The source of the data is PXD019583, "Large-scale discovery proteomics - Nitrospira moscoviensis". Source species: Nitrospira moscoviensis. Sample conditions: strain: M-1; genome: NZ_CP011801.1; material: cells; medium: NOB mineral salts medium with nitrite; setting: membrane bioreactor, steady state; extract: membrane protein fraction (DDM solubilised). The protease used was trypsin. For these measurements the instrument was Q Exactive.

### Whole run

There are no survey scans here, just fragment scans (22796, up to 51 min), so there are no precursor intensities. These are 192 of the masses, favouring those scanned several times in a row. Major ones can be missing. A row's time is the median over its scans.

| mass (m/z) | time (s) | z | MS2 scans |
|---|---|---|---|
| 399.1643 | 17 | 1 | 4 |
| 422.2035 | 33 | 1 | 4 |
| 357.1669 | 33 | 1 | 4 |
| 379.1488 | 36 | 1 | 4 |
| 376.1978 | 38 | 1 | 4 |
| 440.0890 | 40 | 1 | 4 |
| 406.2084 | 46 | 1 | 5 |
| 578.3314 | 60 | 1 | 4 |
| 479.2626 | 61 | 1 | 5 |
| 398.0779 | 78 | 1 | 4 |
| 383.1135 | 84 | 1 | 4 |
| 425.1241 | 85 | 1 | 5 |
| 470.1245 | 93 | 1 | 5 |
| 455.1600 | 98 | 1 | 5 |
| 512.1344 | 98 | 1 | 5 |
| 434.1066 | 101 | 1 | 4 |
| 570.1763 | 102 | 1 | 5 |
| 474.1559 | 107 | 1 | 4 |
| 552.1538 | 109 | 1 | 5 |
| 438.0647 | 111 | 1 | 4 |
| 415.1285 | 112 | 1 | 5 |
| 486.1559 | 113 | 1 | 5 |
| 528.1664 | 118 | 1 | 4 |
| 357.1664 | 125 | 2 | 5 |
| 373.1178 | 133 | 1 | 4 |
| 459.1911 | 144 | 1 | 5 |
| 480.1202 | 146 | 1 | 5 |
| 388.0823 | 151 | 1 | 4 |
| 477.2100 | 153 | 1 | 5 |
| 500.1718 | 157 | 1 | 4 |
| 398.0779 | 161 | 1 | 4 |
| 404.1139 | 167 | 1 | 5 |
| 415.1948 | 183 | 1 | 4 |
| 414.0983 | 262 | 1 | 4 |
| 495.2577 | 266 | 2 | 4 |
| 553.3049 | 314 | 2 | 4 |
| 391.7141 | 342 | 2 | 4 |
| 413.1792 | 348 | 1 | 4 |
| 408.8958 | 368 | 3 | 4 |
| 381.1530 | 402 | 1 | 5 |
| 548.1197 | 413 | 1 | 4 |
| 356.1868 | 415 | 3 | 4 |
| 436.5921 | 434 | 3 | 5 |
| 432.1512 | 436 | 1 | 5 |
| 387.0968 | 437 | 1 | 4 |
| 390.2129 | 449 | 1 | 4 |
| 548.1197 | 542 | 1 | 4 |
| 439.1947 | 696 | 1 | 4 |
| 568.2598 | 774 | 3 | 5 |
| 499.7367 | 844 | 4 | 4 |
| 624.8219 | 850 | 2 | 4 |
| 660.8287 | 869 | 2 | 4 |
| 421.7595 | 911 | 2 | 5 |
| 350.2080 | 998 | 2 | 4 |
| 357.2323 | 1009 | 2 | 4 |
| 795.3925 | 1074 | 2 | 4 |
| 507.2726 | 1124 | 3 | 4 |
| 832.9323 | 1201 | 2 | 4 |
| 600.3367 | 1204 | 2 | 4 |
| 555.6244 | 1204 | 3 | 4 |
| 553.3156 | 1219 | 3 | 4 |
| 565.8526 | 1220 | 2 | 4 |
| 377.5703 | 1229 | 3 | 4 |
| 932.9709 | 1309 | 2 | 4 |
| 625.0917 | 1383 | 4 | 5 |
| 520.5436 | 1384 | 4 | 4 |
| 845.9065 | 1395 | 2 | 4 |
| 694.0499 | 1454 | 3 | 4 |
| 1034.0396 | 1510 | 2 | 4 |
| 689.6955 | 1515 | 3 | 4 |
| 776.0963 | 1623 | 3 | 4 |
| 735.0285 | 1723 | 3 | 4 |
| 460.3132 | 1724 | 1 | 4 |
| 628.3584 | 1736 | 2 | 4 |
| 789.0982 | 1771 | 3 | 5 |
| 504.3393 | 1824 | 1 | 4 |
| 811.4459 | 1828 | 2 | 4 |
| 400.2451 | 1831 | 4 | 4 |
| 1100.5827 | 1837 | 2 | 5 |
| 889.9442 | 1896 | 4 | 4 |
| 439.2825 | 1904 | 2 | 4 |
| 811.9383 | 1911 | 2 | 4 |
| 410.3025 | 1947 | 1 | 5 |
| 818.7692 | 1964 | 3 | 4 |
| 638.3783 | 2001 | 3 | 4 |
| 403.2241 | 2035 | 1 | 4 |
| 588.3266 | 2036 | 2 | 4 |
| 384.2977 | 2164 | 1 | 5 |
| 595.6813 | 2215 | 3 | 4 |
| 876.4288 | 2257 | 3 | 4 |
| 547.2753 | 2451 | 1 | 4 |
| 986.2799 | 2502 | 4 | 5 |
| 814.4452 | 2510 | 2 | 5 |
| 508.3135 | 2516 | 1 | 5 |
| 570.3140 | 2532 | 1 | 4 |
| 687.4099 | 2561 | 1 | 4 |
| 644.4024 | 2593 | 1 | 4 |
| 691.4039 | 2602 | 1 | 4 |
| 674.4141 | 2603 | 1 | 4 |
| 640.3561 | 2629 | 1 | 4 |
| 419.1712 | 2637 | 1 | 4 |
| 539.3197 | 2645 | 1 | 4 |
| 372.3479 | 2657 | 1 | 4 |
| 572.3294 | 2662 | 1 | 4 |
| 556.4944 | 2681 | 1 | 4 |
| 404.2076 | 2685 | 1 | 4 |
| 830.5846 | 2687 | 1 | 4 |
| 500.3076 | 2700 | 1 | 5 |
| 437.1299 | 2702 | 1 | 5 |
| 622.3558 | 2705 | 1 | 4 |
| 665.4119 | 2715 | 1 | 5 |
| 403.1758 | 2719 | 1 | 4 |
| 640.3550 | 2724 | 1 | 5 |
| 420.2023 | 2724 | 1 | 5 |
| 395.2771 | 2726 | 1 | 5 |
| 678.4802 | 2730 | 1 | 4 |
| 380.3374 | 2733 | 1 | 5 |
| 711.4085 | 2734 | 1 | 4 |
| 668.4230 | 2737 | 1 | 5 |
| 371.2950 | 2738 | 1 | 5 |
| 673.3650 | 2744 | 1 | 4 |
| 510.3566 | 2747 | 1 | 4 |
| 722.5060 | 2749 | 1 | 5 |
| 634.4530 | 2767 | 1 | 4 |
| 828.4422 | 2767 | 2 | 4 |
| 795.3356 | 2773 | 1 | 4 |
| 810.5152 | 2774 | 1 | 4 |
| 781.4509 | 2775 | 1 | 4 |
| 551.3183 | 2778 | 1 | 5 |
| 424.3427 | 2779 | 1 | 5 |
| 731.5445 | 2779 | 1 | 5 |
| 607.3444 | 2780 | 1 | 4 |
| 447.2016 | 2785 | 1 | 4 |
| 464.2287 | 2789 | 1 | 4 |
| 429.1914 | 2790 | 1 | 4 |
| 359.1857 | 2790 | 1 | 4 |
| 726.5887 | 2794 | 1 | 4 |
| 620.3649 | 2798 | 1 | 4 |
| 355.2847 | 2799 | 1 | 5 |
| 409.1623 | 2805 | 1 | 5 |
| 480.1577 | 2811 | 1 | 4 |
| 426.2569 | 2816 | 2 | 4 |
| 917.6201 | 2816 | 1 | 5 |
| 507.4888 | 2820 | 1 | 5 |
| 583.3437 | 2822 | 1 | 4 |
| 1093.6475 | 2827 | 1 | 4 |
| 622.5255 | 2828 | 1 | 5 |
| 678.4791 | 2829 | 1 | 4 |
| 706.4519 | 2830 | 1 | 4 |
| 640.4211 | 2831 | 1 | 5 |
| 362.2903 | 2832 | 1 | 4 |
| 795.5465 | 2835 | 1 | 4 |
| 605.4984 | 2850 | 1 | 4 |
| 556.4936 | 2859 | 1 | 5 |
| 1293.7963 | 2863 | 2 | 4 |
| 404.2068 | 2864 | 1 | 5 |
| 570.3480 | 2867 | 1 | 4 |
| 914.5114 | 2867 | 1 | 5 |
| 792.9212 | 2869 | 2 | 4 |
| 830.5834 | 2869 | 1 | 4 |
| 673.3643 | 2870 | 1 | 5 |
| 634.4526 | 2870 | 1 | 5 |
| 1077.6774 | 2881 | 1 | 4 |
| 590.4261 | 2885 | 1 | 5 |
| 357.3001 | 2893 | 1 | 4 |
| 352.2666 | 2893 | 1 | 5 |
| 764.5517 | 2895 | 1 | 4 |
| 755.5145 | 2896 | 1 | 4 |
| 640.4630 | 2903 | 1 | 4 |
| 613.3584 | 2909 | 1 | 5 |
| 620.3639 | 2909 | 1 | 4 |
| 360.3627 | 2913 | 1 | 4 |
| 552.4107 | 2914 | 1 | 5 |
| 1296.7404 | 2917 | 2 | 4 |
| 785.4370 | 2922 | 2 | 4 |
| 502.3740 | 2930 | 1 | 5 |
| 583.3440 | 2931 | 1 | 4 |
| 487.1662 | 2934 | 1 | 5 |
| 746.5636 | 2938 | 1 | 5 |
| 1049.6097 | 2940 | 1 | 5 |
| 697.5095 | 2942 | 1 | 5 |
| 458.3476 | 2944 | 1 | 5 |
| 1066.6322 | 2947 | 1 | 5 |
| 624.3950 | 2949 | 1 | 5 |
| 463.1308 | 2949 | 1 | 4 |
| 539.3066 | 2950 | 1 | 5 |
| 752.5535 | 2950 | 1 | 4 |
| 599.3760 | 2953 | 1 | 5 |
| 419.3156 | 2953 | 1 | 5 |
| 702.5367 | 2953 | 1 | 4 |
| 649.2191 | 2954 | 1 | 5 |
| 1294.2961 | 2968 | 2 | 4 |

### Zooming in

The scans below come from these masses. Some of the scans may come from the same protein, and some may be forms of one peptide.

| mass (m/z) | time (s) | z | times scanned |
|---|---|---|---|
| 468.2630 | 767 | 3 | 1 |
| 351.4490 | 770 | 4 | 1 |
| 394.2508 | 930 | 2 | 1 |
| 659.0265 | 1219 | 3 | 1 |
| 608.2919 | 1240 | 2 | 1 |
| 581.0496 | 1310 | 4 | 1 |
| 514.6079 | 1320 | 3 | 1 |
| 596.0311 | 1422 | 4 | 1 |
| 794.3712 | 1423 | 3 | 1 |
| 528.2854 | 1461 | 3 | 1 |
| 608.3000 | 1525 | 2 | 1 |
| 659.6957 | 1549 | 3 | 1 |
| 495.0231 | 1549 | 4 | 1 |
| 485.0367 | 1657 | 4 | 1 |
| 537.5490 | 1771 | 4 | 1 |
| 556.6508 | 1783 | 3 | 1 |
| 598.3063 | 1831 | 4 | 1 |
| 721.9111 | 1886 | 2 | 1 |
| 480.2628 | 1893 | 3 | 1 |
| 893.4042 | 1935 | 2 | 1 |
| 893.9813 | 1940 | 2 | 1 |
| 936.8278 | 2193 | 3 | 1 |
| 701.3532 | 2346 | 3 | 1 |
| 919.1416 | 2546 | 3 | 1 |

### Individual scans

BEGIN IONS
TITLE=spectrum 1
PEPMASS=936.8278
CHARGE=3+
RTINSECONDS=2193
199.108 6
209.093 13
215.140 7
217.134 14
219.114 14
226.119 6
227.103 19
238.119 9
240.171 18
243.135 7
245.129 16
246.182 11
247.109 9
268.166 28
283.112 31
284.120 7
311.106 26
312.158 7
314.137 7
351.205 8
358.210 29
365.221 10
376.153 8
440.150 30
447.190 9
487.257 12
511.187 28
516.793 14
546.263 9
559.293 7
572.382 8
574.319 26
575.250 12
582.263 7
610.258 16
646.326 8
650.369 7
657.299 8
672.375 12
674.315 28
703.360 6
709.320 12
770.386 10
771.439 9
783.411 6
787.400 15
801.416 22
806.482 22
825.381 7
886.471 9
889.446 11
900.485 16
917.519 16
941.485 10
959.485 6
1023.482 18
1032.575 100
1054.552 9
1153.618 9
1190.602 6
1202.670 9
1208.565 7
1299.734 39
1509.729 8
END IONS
First choice: M(ox)YEAVVKGEPFLEPGLPESFNVLVK (confidence 99%)
Source protein: DNA-directed RNA polymerase subunit beta (rpoB, A0A0K2GAJ6)
Peak identities: int. EP-CO = 199.108, int. EP-H2O = 209.093, int. LE-CO = 215.140, int. PF-CO = 217.134, int. EP = 227.103, int. LE = 243.135, int. PF = 245.129, y2 = 246.182, b2-CH4SO = 247.109, int. PGL = 268.166, a2 = 283.112, b2 = 311.106, int. PES = 314.137, int. PGLP = 365.221, b3-CH4SO = 376.153, b3 = 440.150, b4-CH4SO = 447.190, int. EPFL = 487.257, b4 = 511.187, y9²⁺ = 516.793, y5 = 572.382, int. PESFN = 575.250, a5 = 582.263, b5 = 610.258, y12²⁺ = 650.369, int. PESFNV = 674.315, b6 = 709.320, y14²⁺ = 771.439, y7 = 806.482, y8-H2O = 917.519, b9-CH4SO = 959.485, b9 = 1023.482, y9 = 1032.575, y11 = 1202.670, y12 = 1299.734, b13 = 1509.729

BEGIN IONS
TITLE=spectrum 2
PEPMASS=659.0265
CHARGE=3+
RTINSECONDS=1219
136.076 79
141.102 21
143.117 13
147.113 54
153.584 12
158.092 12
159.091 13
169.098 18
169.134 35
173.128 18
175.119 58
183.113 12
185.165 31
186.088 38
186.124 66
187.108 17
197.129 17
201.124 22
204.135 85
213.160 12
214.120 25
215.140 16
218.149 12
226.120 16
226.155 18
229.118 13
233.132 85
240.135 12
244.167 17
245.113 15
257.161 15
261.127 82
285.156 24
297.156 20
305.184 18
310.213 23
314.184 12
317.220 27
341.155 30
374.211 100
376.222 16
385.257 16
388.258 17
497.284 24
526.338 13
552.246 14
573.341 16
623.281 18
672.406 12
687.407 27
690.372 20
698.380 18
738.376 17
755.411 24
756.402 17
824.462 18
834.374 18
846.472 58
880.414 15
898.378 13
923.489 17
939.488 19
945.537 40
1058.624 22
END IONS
First choice: KGQVLGDGPAIDHGELALGK (confidence 99%)
Source protein: DNA-directed RNA polymerase subunit beta (rpoB, A0A0K2GAJ6)
Peak identities: y1 = 147.113, b2-NH3 = 169.098, b2 = 186.124, y2-NH3 = 187.108, y2 = 204.135, int. GPA = 226.120, int. GQV = 285.156, b3-NH3 = 297.156, b3 = 314.184, y3 = 317.220, y4 = 388.258, b5 = 526.338, y7 = 687.407, b7 = 698.380, b8-NH3 = 738.376, b8 = 755.411, y8 = 824.462, b10 = 923.489, y9 = 939.488
Apparently also in the isolation window: M(ox)ILVGVTGGVATGK/2 at m/z 659.88, with b2 = 261.127, y3 = 305.184, b3 = 374.211, y4 = 376.222, y10 = 846.472, y11 = 945.537, y12 = 1058.624

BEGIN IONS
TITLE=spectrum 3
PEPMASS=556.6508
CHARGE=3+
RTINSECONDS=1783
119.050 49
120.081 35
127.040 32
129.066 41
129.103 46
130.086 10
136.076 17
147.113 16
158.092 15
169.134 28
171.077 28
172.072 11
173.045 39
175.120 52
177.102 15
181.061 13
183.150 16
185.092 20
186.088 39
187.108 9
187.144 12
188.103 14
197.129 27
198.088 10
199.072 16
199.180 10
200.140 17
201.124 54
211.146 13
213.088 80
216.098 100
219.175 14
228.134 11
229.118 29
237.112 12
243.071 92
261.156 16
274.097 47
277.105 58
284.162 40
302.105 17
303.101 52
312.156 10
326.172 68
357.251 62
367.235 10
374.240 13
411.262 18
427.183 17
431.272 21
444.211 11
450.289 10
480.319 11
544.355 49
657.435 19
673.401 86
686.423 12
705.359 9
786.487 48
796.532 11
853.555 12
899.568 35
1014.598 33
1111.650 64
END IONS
First choice: TNIDIPDLIEIQKR (confidence 99%)
Source protein: DNA-directed RNA polymerase subunit beta (rpoB, A0A0K2GAJ6)
Peak identities: y1-NH3 = 158.092, y1 = 175.120, a2 = 188.103, b2-H2O = 198.088, b2-NH3 = 199.072, b2 = 216.098, b3-NH3 = 312.156, int. DIP = 326.172, b4-NH3 = 427.183, y3 = 431.272, b4 = 444.211, y7²⁺ = 450.289, y4 = 544.355, y5 = 673.401, y6 = 786.487, y7 = 899.568, y8 = 1014.598, y9 = 1111.650

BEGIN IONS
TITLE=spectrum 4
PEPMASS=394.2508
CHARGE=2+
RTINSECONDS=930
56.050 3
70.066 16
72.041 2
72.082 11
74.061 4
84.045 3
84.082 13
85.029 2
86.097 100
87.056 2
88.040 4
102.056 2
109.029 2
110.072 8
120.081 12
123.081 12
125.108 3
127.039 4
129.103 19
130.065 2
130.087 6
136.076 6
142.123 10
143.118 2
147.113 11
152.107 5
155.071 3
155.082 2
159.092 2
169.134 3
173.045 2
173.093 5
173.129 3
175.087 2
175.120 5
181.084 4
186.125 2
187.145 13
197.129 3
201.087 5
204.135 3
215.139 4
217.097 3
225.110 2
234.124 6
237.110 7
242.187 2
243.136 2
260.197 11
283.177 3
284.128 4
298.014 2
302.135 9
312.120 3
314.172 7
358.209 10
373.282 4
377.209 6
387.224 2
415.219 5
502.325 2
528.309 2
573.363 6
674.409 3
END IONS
First choice: LTAEILK (confidence 99%)
Source protein: DNA-directed RNA polymerase subunit beta (rpoB, A0A0K2GAJ6)
Peak identities: imm. T = 74.061, imm. E-H2O = 84.045, imm. K-NH3 = 84.082, imm. L/I = 86.097, imm. E = 102.056, y1-H2O = 129.103, y1-NH3 = 130.087, y1 = 147.113, a2 = 187.145, b2-H2O = 197.129, b2 = 215.139, y2-H2O = 242.187, y2 = 260.197, int. TAE = 302.135, int. AEI = 314.172, y3 = 373.282, a4 = 387.224, b4 = 415.219, y4 = 502.325, b5 = 528.309, y5 = 573.363, y6 = 674.409

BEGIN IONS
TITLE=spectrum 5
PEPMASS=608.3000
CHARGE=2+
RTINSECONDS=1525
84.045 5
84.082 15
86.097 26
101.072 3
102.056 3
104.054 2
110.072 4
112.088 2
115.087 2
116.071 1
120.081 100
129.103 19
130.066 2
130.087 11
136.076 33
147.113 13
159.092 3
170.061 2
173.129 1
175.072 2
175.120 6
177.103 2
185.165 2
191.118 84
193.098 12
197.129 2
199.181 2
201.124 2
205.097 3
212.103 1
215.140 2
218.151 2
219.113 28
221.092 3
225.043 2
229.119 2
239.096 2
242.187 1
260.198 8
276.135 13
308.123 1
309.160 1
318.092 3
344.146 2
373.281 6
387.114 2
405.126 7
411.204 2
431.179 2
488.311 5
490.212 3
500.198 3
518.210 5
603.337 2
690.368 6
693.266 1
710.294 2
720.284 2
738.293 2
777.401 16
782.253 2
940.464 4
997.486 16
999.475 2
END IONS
First choice: AFGYSSDDLLK (confidence 99%)
Source protein: DNA-directed RNA polymerase subunit beta (rpoB, A0A0K2GAJ6)
Peak identities: imm. K-NH3 = 84.082, imm. L/I = 86.097, imm. F = 120.081, y1-H2O = 129.103, y1-NH3 = 130.087, imm. Y = 136.076, y1 = 147.113, int. SS = 175.072, int. FG-CO = 177.103, a2 = 191.118, int. GY-CO = 193.098, int. DL-CO = 201.124, int. FG = 205.097, b2 = 219.113, int. GY = 221.092, int. DL = 229.119, y2-H2O = 242.187, y2 = 260.198, b3 = 276.135, int. GYS = 308.123, int. SDD = 318.092, int. DDL = 344.146, y3 = 373.281, int. SSDD = 405.126, int. SDDL = 431.179, y4 = 488.311, y5 = 603.337, y6 = 690.368, y7 = 777.401, y8 = 940.464, y9 = 997.486

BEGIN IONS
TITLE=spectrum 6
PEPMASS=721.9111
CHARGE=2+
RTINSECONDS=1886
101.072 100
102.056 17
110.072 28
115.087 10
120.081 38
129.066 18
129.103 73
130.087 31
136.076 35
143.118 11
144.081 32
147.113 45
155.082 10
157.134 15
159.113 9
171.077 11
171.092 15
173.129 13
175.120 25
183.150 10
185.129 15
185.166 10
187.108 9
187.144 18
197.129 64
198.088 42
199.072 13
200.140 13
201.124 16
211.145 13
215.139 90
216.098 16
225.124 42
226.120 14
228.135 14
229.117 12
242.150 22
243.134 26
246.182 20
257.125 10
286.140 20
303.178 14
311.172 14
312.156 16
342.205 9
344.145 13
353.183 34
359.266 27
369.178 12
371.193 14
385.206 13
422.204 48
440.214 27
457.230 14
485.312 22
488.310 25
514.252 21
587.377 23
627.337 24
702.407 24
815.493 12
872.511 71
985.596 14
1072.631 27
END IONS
First choice: ELQSLGLDVELVK (confidence 99%)
Source protein: DNA-directed RNA polymerase subunit beta (rpoB, A0A0K2GAJ6)
Peak identities: imm. Q = 101.072, a1 = 102.056, y1-H2O = 129.103, y1-NH3 = 130.087, y1 = 147.113, a2 = 215.139, b2-H2O = 225.124, b2 = 243.134, y2 = 246.182, int. GLD = 286.140, int. VEL = 342.205, int. DVE = 344.145, b3-H2O = 353.183, y3 = 359.266, b3 = 371.193, int. GLDV = 385.206, b4-H2O = 440.214, int. LDVE = 457.230, y4 = 488.310, y5 = 587.377, y6 = 702.407, y7 = 815.493, y8 = 872.511, y9 = 985.596, y10 = 1072.631

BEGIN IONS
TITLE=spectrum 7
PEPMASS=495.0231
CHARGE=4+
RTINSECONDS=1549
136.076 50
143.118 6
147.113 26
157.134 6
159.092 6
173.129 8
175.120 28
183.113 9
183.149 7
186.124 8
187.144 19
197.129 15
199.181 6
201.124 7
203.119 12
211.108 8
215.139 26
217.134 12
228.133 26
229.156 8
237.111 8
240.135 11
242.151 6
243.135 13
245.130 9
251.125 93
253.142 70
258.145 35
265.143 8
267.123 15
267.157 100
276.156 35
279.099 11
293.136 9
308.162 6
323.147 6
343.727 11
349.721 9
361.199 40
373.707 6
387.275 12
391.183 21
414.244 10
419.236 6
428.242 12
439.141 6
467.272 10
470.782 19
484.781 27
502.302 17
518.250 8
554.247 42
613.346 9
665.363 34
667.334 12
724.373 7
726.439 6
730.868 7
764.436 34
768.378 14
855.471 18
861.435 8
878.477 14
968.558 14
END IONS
First choice: RAKEQIEILQTLYDEK (confidence 99%)
Source protein: DNA-directed RNA polymerase subunit beta (rpoB, A0A0K2GAJ6)
Peak identities: imm. Y = 136.076, y1 = 147.113, y2-H2O = 258.145, y2 = 276.156, y3 = 391.183, b7-H2O²⁺ = 419.236, b7²⁺ = 428.242, b4-H2O = 467.272, b8²⁺ = 484.781, y4 = 554.247, b5 = 613.346, y5 = 667.334, y6 = 768.378, b7 = 855.471, b8 = 968.558

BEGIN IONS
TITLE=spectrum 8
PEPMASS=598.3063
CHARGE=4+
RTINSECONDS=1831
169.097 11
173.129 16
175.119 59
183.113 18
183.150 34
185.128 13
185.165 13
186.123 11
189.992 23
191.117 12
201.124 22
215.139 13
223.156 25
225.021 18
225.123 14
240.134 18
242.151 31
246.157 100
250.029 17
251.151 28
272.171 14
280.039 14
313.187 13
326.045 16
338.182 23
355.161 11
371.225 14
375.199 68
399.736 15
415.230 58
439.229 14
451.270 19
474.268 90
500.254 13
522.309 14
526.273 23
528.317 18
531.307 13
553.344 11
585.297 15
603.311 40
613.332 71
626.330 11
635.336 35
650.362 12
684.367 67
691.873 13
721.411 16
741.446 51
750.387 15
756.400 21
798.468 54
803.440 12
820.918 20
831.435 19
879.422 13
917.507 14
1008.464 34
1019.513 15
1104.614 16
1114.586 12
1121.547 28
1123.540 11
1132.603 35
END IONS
First choice: LVREDAFTSIHIEEFEVEAR (confidence 99%)
Source protein: DNA-directed RNA polymerase subunit beta (rpoB, A0A0K2GAJ6)
Peak identities: int. SI-CO = 173.129, y1 = 175.119, int. SI-H2O = 183.113, a2 = 185.165, int. SI = 201.124, int. IH-CO = 223.156, y2 = 246.157, int. IH = 251.151, int. SIH = 338.182, y3 = 375.199, int. TSIH = 439.229, int. SIHI = 451.270, y4 = 474.268, y5-H2O = 585.297, y5 = 603.311, b5 = 613.332, b11-H2O²⁺ = 626.330, b11²⁺ = 635.336, b6 = 684.367, b12²⁺ = 691.873, b13²⁺ = 756.400, a7 = 803.440, b14²⁺ = 820.918, b7 = 831.435, y7 = 879.422, y8 = 1008.464, b9 = 1019.513, a10 = 1104.614, b10-H2O = 1114.586, y9 = 1121.547, b10 = 1132.603

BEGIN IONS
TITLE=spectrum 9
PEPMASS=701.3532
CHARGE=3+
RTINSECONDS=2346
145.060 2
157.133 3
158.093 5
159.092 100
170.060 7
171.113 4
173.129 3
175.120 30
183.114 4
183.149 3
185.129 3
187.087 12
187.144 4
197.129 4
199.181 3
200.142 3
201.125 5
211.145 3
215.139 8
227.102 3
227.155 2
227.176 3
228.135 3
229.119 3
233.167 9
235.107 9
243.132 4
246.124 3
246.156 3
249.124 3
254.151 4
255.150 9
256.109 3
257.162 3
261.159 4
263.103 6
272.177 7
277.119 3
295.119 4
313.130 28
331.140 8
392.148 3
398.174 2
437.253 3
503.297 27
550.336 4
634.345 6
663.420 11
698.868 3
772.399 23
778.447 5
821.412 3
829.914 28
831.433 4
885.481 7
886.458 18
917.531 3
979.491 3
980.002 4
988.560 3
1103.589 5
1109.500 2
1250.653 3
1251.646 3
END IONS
First choice: GSWLDFEFDARDILYVR (confidence 99%)
Source protein: DNA-directed RNA polymerase subunit beta (rpoB, A0A0K2GAJ6)
Peak identities: b2 = 145.060, y1-NH3 = 158.093, imm. W = 159.092, y1 = 175.120, int. IL-CO = 199.181, int. LD-CO = 201.125, int. IL = 227.176, int. LD = 229.119, int. DF-CO = 235.107, int. FE-CO = 249.124, y2-NH3 = 257.162, int. DF = 263.103, int. FE = 277.119, b3-H2O = 313.130, b3 = 331.140, int. DFE = 392.148, y3 = 437.253, y8²⁺ = 503.297, y4 = 550.336, y10²⁺ = 634.345, y5 = 663.420, y11²⁺ = 698.868, y12²⁺ = 772.399, y6 = 778.447, y13²⁺ = 829.914, y14²⁺ = 886.458, y7-NH3 = 917.531, y15²⁺ = 979.491, y15²⁺ M+1 = 980.002, y8-NH3 = 988.560, y9-NH3 = 1103.589, y10-NH3 = 1250.653, y10-NH3 M+1 = 1251.646

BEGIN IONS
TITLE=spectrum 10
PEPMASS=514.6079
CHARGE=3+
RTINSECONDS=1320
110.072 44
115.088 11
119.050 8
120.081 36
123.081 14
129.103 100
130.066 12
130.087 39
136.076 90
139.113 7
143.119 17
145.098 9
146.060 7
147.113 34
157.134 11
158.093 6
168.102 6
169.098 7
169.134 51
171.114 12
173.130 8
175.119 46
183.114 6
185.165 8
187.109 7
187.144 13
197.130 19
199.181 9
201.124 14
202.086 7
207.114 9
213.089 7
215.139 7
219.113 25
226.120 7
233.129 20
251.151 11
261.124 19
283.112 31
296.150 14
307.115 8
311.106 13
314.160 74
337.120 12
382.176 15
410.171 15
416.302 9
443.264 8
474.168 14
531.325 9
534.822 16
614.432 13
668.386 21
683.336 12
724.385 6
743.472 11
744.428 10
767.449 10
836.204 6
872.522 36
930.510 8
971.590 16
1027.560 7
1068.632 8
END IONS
First choice: M(ox)YYPVEEIRVVK (confidence 99%)
Source protein: DNA-directed RNA polymerase subunit beta (rpoB, A0A0K2GAJ6)
Peak identities: y1-H2O = 129.103, y1-NH3 = 130.087, imm. Y = 136.076, y1 = 147.113, y3²⁺ = 173.130, a2 = 283.112, b2 = 311.106, b3-CH4SO = 410.171, b3 = 474.168, y9²⁺ = 534.822, y5 = 614.432, y6 = 743.472, y7 = 872.522, y8 = 971.590, y9 = 1068.632
Apparently also in the isolation window: SNKLPTGIVDPYVHDLKR/4 at m/z 513.79, with y1 = 175.119, b4 = 443.264, y4 = 531.325, y5 = 668.386, y6 = 767.449, y7 = 930.510, y8 = 1027.560

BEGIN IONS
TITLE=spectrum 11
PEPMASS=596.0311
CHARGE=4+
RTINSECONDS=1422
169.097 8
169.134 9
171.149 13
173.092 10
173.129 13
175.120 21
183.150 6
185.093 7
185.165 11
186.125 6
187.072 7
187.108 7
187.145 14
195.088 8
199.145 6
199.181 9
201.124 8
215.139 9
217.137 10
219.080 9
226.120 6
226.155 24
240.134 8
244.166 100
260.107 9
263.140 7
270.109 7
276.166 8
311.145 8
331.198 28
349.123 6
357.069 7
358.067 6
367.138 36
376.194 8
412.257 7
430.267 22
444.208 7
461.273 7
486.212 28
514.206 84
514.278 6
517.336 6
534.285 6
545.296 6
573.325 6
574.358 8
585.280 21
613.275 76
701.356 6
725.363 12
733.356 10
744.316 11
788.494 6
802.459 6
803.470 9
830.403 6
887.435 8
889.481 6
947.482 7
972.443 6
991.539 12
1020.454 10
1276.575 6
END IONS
First choice: HGGDFVMATPDRIEYM(ox)DVSPK (confidence 95%)
Source protein: DNA-directed RNA polymerase subunit beta (rpoB, A0A0K2GAJ6)
Peak identities: int. VS-H2O = 169.097, int. AT = 173.092, int. SP = 185.093, int. VS = 187.108, b2 = 195.088, y2-H2O = 226.155, y2 = 244.166, y3 = 331.198, b4-H2O = 349.123, b4 = 367.138, y4-H2O = 412.257, y4 = 430.267, a5 = 486.212, b5 = 514.206, y5 = 545.296, a6 = 585.280, b6 = 613.275, y12-CH4SO²⁺ = 701.356, y12²⁺ = 733.356, b7 = 744.316

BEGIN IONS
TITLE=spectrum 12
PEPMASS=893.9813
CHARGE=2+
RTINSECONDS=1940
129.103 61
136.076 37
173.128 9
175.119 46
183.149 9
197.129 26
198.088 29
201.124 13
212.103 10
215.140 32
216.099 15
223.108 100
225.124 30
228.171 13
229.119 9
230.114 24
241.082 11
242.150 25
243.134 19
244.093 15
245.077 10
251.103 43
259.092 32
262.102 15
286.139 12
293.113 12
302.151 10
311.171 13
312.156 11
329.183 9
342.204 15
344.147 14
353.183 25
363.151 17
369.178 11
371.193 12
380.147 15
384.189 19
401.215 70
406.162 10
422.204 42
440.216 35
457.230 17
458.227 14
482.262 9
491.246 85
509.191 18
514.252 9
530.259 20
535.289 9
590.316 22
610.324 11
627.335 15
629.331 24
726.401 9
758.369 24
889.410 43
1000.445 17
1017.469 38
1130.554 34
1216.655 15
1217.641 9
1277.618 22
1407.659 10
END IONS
Against scan 6, the neutral mass is about 344.14 Da heavier. The peaks in common include that scan's b2 and b3. Moved by the same mass: that scan's y1 to 491.246 (y4 here), y2 to 590.316 (y5 here), y8 to 1216.655 (y11 here).
First choice: ELQSLGLDVELVKTQD (confidence 99%)
Source protein: DNA-directed RNA polymerase subunit beta (rpoB, A0A0K2GAJ6)
Peak identities: a2 = 215.140, b2-H2O = 225.124, b2 = 243.134, y2-H2O = 244.093, y2-NH3 = 245.077, y2 = 262.102, int. GLD = 286.139, int. LQS-H2O = 311.171, int. LQS = 329.183, int. VEL = 342.204, int. DVE = 344.147, b3-H2O = 353.183, y3 = 363.151, b3 = 371.193, b4-H2O = 440.216, int. LDVE = 457.230, b4 = 458.227, y4 = 491.246, y5 = 590.316, b6-H2O = 610.324, y11 = 1216.655
Apparently also in the isolation window: SYEEFLQMEVEPER/2 at m/z 893.40, with y1 = 175.119, b2 = 251.103, b3 = 380.147, y3 = 401.215, b4 = 509.191, y4 = 530.259, y5 = 629.331, y6 = 758.369, y7 = 889.410, y8 = 1017.469, y9 = 1130.554, y10 = 1277.618

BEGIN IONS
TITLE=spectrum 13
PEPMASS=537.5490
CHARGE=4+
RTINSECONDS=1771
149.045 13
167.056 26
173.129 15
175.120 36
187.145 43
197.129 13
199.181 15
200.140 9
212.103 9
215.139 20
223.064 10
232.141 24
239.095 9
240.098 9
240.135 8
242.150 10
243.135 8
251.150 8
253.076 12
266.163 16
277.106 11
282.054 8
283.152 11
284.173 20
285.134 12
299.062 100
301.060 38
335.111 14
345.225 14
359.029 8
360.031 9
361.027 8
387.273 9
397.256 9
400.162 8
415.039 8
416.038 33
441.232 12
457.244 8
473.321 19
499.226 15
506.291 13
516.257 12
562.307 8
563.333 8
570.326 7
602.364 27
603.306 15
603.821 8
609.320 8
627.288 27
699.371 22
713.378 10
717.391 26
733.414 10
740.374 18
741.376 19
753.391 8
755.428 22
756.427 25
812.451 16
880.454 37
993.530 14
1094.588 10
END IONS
First choice: AKEQIEILQTLYDEKIGR (confidence 99%)
Source protein: DNA-directed RNA polymerase subunit beta (rpoB, A0A0K2GAJ6)
Peak identities: y1 = 175.120, b2 = 200.140, y2 = 232.141, y3 = 345.225, b4 = 457.244, y4 = 473.321, b5 = 570.326, y5 = 602.364, b6 = 699.371, y6 = 717.391, b7 = 812.451, y7 = 880.454, y8 = 993.530, y9 = 1094.588

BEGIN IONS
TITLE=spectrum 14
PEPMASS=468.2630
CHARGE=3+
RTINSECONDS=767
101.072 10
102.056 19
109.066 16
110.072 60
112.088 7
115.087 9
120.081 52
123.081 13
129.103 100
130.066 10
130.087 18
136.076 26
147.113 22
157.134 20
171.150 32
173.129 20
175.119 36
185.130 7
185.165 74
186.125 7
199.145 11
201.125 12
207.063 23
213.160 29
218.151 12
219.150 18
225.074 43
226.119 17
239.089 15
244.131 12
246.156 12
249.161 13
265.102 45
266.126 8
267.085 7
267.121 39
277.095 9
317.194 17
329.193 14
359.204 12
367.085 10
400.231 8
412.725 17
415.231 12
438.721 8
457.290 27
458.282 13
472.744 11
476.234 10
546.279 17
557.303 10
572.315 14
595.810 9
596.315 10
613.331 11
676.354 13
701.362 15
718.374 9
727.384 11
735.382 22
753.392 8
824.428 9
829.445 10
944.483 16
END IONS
First choice: LVVFDKEDKGPR (confidence 99%)
Source protein: DNA-directed RNA polymerase subunit beta (rpoB, A0A0K2GAJ6)
Peak identities: imm. E = 102.056, imm. R-NH3 = 112.088, imm. F = 120.081, y1 = 175.119, a2 = 185.165, b2 = 213.160, y3 = 329.193, y7²⁺ = 415.231, y4 = 457.290, y8²⁺ = 472.744, y9²⁺ = 546.279, b10-H2O²⁺ = 557.303, y5 = 572.315, y10²⁺ = 595.810, y10²⁺ M+1 = 596.315, y6 = 701.362, y7 = 829.445, y8 = 944.483

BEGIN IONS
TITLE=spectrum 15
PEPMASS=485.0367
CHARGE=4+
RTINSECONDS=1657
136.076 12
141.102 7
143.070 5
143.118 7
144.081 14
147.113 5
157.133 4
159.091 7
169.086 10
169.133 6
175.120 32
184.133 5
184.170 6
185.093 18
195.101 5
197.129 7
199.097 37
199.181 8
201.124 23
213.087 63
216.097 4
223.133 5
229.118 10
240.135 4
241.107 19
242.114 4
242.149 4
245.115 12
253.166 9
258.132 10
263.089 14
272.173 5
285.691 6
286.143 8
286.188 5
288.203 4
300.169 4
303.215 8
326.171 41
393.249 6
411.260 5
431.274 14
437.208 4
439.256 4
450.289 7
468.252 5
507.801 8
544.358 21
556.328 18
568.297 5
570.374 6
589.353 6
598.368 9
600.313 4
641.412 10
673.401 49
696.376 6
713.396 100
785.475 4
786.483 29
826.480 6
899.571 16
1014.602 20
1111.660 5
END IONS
Relative to scan 3, this peptide measures about 269.19 Da heavier. The peaks in common include scan 3's y3, y4, y5, y6, y7, y7²⁺, y8 and y9. Moved by the same mass: that scan's b4 to 713.396 (b6 here).
First choice: IRTNIDIPDLIEIQKR (confidence 99%)
Source protein: DNA-directed RNA polymerase subunit beta (rpoB, A0A0K2GAJ6)
Peak identities: y1 = 175.120, int. PD-CO = 185.093, int. ID-CO = 201.124, int. PD = 213.087, int. TN = 216.097, int. ID = 229.118, int. IQ = 242.149, b2-NH3 = 253.166, y2-NH3 = 286.188, y2 = 303.215, int. DIP = 326.171, y3 = 431.274, int. IDIP = 439.256, y7²⁺ = 450.289, y8²⁺ = 507.801, y4 = 544.358, y9²⁺ = 556.328, int. PDLIE = 568.297, a5 = 570.374, b5 = 598.368, y5 = 673.401, b6-NH3 = 696.376, b6 = 713.396, y6 = 786.483, b7 = 826.480, y7 = 899.571, y8 = 1014.602, y9 = 1111.660

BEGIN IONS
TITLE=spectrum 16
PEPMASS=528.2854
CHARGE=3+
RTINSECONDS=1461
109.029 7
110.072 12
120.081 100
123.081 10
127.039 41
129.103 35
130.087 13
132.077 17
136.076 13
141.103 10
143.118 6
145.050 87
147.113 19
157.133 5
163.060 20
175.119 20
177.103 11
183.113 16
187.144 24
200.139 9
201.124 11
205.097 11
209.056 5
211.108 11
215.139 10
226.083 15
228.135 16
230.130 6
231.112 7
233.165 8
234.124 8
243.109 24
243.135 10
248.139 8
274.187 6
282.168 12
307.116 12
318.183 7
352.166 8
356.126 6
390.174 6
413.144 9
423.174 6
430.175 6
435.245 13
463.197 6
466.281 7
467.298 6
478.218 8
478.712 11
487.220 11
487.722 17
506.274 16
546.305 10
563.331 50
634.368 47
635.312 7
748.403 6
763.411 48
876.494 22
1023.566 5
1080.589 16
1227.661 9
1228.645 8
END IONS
First choice: INQFGFIEAPYRK (confidence 99%)
Source protein: DNA-directed RNA polymerase subunit beta (rpoB, A0A0K2GAJ6)
Peak identities: imm. F = 120.081, y1-H2O = 129.103, y1-NH3 = 130.087, imm. Y = 136.076, y1 = 147.113, a2 = 200.139, b2-NH3 = 211.108, b2 = 228.135, y4²⁺ = 282.168, int. GFI = 318.183, int. FGF = 352.166, y3 = 466.281, y4-NH3 = 546.305, y4 = 563.331, y5 = 634.368, y6 = 763.411, y7 = 876.494, y8 = 1023.566, y9 = 1080.589, y10 = 1227.661

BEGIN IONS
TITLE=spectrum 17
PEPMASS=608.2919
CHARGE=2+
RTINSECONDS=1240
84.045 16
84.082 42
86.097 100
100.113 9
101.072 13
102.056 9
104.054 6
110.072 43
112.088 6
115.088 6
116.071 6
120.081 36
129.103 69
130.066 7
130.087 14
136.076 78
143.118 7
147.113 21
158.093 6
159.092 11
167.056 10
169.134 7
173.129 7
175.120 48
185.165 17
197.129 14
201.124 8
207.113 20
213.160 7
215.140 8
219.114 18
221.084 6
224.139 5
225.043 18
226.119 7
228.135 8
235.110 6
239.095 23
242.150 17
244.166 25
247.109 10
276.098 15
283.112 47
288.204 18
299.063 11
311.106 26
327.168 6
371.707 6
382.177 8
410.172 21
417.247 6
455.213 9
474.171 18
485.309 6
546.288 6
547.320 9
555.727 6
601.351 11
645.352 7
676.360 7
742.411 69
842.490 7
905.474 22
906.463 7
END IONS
Compared with scan 10, the neutral mass is about 326.23 Da lighter. The peaks in common include scan 10's b2 and b3. Moved by the same mass: that scan's y5 to 288.204 (y2 here), y6 to 417.247 (y3 here), y7 to 546.288 (y4 here), y8 to 645.352 (y5 here), y9 to 742.411 (y6 here).
First choice: M(ox)YYPVEEIR (confidence 99%)
Source protein: DNA-directed RNA polymerase subunit beta (rpoB, A0A0K2GAJ6)
Peak identities: imm. E-H2O = 84.045, imm. L/I = 86.097, imm. E = 102.056, imm. M = 104.054, imm. R-NH3 = 112.088, imm. Y = 136.076, y1-NH3 = 158.093, int. PV-CO = 169.134, y1 = 175.120, int. PV = 197.129, b2-CH4SO = 247.109, a2 = 283.112, y2 = 288.204, b2 = 311.106, y6²⁺ = 371.707, b3-CH4SO = 410.172, y3 = 417.247, int. PVEE = 455.213, b3 = 474.171, y4 = 546.288, y5 = 645.352, y6 = 742.411, y7 = 905.474

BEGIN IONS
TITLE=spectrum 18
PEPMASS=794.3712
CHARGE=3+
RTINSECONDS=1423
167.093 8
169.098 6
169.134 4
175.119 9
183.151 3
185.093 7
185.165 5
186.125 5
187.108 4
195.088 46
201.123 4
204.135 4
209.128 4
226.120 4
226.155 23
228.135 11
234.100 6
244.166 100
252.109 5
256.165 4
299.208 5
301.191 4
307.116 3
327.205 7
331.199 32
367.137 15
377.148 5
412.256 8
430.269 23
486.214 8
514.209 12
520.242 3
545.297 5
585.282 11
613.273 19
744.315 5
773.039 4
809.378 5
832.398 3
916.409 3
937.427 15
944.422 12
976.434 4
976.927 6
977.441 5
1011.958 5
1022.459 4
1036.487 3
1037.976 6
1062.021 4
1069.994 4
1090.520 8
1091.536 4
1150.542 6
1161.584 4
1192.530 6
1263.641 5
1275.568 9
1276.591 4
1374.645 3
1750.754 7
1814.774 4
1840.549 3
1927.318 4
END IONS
The same neutral mass as scan 11, in a different charge state and at about the same time. Shared peaks include that scan's b4, b5, b6, b7, y2, y3, y4 and y5.
First choice: HGGDFVMATPDRIEYM(ox)DVSPK (confidence 95%)
Source protein: DNA-directed RNA polymerase subunit beta (rpoB, A0A0K2GAJ6)
Peak identities: a2 = 167.093, int. VS-H2O = 169.098, int. SP = 185.093, int. VS = 187.108, b2 = 195.088, y2-H2O = 226.155, b3-H2O = 234.100, y2 = 244.166, b3 = 252.109, y3 = 331.199, b4 = 367.137, int. GGDF = 377.148, y4-H2O = 412.256, y4 = 430.269, a5 = 486.214, b5 = 514.209, y5 = 545.297, a6 = 585.282, b6 = 613.273, b7 = 744.315, p-CH4SO³⁺ = 773.039, b9 = 916.409, b17²⁺ = 976.434

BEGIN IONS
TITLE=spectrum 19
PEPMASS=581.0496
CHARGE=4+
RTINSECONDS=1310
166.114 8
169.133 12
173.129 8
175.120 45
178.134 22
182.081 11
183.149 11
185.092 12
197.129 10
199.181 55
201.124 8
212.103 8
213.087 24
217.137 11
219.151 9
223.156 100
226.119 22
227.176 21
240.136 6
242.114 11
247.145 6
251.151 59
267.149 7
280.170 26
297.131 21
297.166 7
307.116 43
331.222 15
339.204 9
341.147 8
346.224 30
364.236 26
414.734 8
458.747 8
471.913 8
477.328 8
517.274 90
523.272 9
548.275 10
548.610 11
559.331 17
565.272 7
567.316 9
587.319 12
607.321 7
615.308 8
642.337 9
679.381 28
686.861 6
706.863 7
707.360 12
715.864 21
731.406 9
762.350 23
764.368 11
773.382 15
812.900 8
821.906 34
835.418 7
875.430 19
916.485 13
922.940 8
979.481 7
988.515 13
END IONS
First choice: HIILSDPDEQKELEDVERR (confidence 99%)
Source protein: DNA-directed RNA polymerase subunit beta (rpoB, A0A0K2GAJ6)
Peak identities: y2²⁺ = 166.114, int. LS-CO = 173.129, y1 = 175.120, int. DP-CO = 185.092, int. II-CO = 199.181, int. LS = 201.124, int. DP = 213.087, a2 = 223.156, int. II = 227.176, b2 = 251.151, y4²⁺ = 280.170, y2 = 331.222, b3-H2O = 346.224, b3 = 364.236, y7²⁺ = 458.747, y8²⁺ = 523.272, y13³⁺ = 548.275, y13³⁺ M+1 = 548.610, y4 = 559.331, y9²⁺ = 587.319, y10-H2O²⁺ = 642.337, b6 = 679.381, y11-H2O²⁺ = 706.863, y11-NH3²⁺ = 707.360, y11²⁺ = 715.864, y12-H2O²⁺ = 764.368, y12²⁺ = 773.382, y13-H2O²⁺ = 812.900, y13²⁺ = 821.906, y7 = 916.485, y15²⁺ = 922.940, y16²⁺ = 979.481

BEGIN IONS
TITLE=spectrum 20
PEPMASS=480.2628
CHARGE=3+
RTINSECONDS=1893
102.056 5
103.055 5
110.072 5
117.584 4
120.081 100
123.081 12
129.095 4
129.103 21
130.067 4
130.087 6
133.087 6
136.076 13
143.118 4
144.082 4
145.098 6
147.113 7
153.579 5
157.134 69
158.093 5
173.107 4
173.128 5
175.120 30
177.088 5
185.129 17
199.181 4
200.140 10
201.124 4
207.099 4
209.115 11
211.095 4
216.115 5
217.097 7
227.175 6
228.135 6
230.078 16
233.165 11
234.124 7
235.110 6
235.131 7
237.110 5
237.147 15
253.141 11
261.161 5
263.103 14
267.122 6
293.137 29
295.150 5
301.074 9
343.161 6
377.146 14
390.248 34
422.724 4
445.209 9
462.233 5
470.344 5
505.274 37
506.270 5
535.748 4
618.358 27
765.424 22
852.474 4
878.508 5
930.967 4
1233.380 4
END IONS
First choice: ALFDNLFLN(deam)SKR (confidence 99%)
Source protein: DNA-directed RNA polymerase subunit beta (rpoB, A0A0K2GAJ6)
Peak identities: imm. F = 120.081, a2 = 157.134, y1-NH3 = 158.093, y1 = 175.120, b2 = 185.129, int. NL-CO = 200.140, int. NL = 228.135, int. DN = 230.078, int. LF-CO = 233.165, int. FD-CO = 235.110, y4²⁺ = 253.141, int. LF = 261.161, int. FD = 263.103, int. DNL = 343.161, int. FDN = 377.146, y3 = 390.248, y4 = 505.274, y5 = 618.358, y6 = 765.424, y7 = 878.508

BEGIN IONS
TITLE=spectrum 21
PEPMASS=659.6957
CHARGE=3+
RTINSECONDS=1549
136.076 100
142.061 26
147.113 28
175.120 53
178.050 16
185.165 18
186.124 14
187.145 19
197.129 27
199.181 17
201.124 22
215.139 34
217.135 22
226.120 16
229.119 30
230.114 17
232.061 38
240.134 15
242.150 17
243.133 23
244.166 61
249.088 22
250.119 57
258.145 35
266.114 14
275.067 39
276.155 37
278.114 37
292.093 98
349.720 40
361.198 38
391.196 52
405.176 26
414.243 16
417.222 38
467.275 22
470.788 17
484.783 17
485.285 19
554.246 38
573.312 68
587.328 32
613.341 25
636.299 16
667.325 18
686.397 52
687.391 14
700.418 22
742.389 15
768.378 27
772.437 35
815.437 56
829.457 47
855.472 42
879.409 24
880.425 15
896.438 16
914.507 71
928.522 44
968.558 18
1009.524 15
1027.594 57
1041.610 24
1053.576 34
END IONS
The same neutral mass as scan 7, in a different charge state and at about the same time. Shared peaks include scan 7's b7, b8, b8²⁺, y1, y2, y4, y5 and y6.
First choice: RAKEQIEILQTLYDEK (confidence 99%)
Source protein: DNA-directed RNA polymerase subunit beta (rpoB, A0A0K2GAJ6)
Peak identities: imm. Y = 136.076, y1 = 147.113, y2-H2O = 258.145, y2 = 276.155, b4-H2O = 467.275, b8²⁺ = 484.783, b4 = 485.285, y4 = 554.246, b5 = 613.341, y5 = 667.325, y6 = 768.378, b7 = 855.472, y7-NH3 = 879.409, y7 = 896.438, b8 = 968.558, y8 = 1009.524

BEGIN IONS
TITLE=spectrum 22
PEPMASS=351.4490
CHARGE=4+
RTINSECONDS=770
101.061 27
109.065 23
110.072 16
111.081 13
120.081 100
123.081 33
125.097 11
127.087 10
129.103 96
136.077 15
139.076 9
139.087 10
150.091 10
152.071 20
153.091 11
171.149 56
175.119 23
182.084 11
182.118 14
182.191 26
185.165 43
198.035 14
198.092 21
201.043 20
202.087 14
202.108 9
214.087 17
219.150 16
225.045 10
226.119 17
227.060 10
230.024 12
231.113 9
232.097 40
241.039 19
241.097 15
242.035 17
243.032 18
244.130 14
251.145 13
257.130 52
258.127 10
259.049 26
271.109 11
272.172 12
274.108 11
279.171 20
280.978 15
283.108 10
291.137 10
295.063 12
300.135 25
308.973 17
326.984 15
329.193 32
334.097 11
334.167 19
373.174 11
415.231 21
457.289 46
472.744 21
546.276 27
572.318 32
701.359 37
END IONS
The same neutral mass as scan 14, in a different charge state and at about the same time. Shared peaks include scan 14's y1, y3, y4, y5, y6, y7²⁺, y8²⁺ and y9²⁺.
First choice: LVVFDKEDKGPR (confidence 99%)
Source protein: DNA-directed RNA polymerase subunit beta (rpoB, A0A0K2GAJ6)
Peak identities: imm. F = 120.081, y1 = 175.119, a2 = 185.165, y2 = 272.172, y3 = 329.193, int. DKE = 373.174, y7²⁺ = 415.231, y4 = 457.289, y8²⁺ = 472.744, y9²⁺ = 546.276, y5 = 572.318, y6 = 701.359

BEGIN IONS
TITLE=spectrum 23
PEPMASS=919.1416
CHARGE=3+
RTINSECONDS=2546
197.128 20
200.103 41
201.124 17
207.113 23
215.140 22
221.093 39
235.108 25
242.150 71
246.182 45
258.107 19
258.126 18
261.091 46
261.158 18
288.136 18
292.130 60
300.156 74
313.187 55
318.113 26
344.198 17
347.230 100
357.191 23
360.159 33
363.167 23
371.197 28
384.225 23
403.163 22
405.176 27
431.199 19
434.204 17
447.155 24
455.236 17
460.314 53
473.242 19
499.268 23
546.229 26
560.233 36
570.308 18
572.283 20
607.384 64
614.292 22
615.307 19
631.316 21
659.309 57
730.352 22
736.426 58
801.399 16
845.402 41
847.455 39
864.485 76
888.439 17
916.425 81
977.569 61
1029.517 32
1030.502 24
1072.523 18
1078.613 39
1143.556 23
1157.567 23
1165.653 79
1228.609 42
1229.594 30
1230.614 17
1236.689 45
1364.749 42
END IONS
First choice: LGEMEVWALQAYGAASTLQEFLTVK (confidence 99%)
Source protein: DNA-directed RNA polymerase subunit beta (rpoB, A0A0K2GAJ6)
Peak identities: int. TL-H2O = 197.128, int. QA = 200.103, int. TV = 201.124, int. AY-CO = 207.113, int. TL = 215.140, int. YG = 221.093, int. AY = 235.108, int. LQ = 242.150, y2 = 246.182, int. QE = 258.107, int. WA = 258.126, int. EM = 261.091, int. FL = 261.158, int. AYG = 292.130, b3 = 300.156, int. ALQ = 313.187, int. GEM = 318.113, y3 = 347.230, int. VWA = 357.191, int. MEV = 360.159, int. QAY = 363.167, int. LQE = 371.197, int. ALQA = 384.225, int. QEF = 405.176, b4 = 431.199, int. GEME = 447.155, y4 = 460.314, int. WALQ = 499.268, b5 = 560.233, y5 = 607.384, a6 = 631.316, b6 = 659.309, y6 = 736.426, y7-NH3 = 847.455, y7 = 864.485, b8 = 916.425, y8 = 977.569, b9 = 1029.517, y9 = 1078.613, b10 = 1157.567, y10 = 1165.653, b11 = 1228.609, y11 = 1236.689, y13 = 1364.749

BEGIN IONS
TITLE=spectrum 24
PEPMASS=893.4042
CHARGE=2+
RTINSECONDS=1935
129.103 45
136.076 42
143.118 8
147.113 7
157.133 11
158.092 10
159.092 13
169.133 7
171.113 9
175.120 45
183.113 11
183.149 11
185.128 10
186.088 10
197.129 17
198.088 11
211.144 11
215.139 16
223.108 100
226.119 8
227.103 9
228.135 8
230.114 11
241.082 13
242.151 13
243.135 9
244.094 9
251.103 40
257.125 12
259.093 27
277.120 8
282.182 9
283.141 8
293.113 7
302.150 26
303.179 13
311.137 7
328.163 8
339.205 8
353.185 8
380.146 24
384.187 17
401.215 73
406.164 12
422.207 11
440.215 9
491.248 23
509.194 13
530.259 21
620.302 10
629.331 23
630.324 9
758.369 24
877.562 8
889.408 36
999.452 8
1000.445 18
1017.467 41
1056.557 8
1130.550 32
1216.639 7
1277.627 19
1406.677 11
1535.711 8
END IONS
First choice: SYEEFLQMEVEPER (confidence 99%)
Source protein: DNA-directed RNA polymerase subunit beta (rpoB, A0A0K2GAJ6)
Peak identities: imm. Y = 136.076, y1-NH3 = 158.092, y1 = 175.120, a2 = 223.108, int. EP = 227.103, int. EE-H2O = 241.082, int. LQ = 242.151, b2 = 251.103, int. EE = 259.093, int. EF = 277.120, int. YE = 293.113, b3 = 380.146, y3-NH3 = 384.187, y3 = 401.215, int. EEF = 406.164, b4 = 509.194, y4 = 530.259, y5 = 629.331, y6 = 758.369, y7 = 889.408, y8-H2O = 999.452, y8-NH3 = 1000.445, y8 = 1017.467, y9 = 1130.550, y10 = 1277.627, y11 = 1406.677, y12 = 1535.711

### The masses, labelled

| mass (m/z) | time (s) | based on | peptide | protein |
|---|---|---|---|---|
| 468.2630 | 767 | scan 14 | LVVFDKEDKGPR | rpoB |
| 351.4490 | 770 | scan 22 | LVVFDKEDKGPR | rpoB |
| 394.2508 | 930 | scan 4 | LTAEILK | rpoB |
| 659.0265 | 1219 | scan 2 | KGQVLGDGPAIDHGELALGK | rpoB |
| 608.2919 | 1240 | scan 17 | M(ox)YYPVEEIR | rpoB |
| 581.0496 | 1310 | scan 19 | HIILSDPDEQKELEDVERR | rpoB |
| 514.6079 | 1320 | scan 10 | M(ox)YYPVEEIRVVK | rpoB |
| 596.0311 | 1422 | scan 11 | HGGDFVMATPDRIEYM(ox)DVSPK | rpoB |
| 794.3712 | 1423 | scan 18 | HGGDFVMATPDRIEYM(ox)DVSPK | rpoB |
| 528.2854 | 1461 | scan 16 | INQFGFIEAPYRK | rpoB |
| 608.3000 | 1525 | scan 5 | AFGYSSDDLLK | rpoB |
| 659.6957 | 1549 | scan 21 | RAKEQIEILQTLYDEK | rpoB |
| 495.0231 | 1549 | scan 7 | RAKEQIEILQTLYDEK | rpoB |
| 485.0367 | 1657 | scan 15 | IRTNIDIPDLIEIQKR | rpoB |
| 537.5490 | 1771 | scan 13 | AKEQIEILQTLYDEKIGR | rpoB |
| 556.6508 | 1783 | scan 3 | TNIDIPDLIEIQKR | rpoB |
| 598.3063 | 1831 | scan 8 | LVREDAFTSIHIEEFEVEAR | rpoB |
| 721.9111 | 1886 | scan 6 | ELQSLGLDVELVK | rpoB |
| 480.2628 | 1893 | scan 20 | ALFDNLFLN(deam)SKR | rpoB |
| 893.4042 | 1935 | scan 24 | SYEEFLQMEVEPER | rpoB |
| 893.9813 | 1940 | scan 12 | ELQSLGLDVELVKTQD | rpoB |
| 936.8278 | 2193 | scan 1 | M(ox)YEAVVKGEPFLEPGLPESFNVLVK | rpoB |
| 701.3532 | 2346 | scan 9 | GSWLDFEFDARDILYVR | rpoB |
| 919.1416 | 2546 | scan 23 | LGEMEVWALQAYGAASTLQEFLTVK | rpoB |

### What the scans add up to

- Scans 1, 2, 3, 4, 5, 6, 7, 8, 9, 10, 11, 12, 13, 14, 15, 16, 17, 18, 19, 20, 21, 22, 23 and 24: 21 peptides of DNA-directed RNA polymerase subunit beta (rpoB, A0A0K2GAJ6). These scans cover residues 18-47, 106-117, 187-203, 218-240, 390-401, 588-600, 645-665, 787-806, 830-849, 1012-1018, 1027-1063, 1244-1268 and 1278-1318 of its 1318 residues.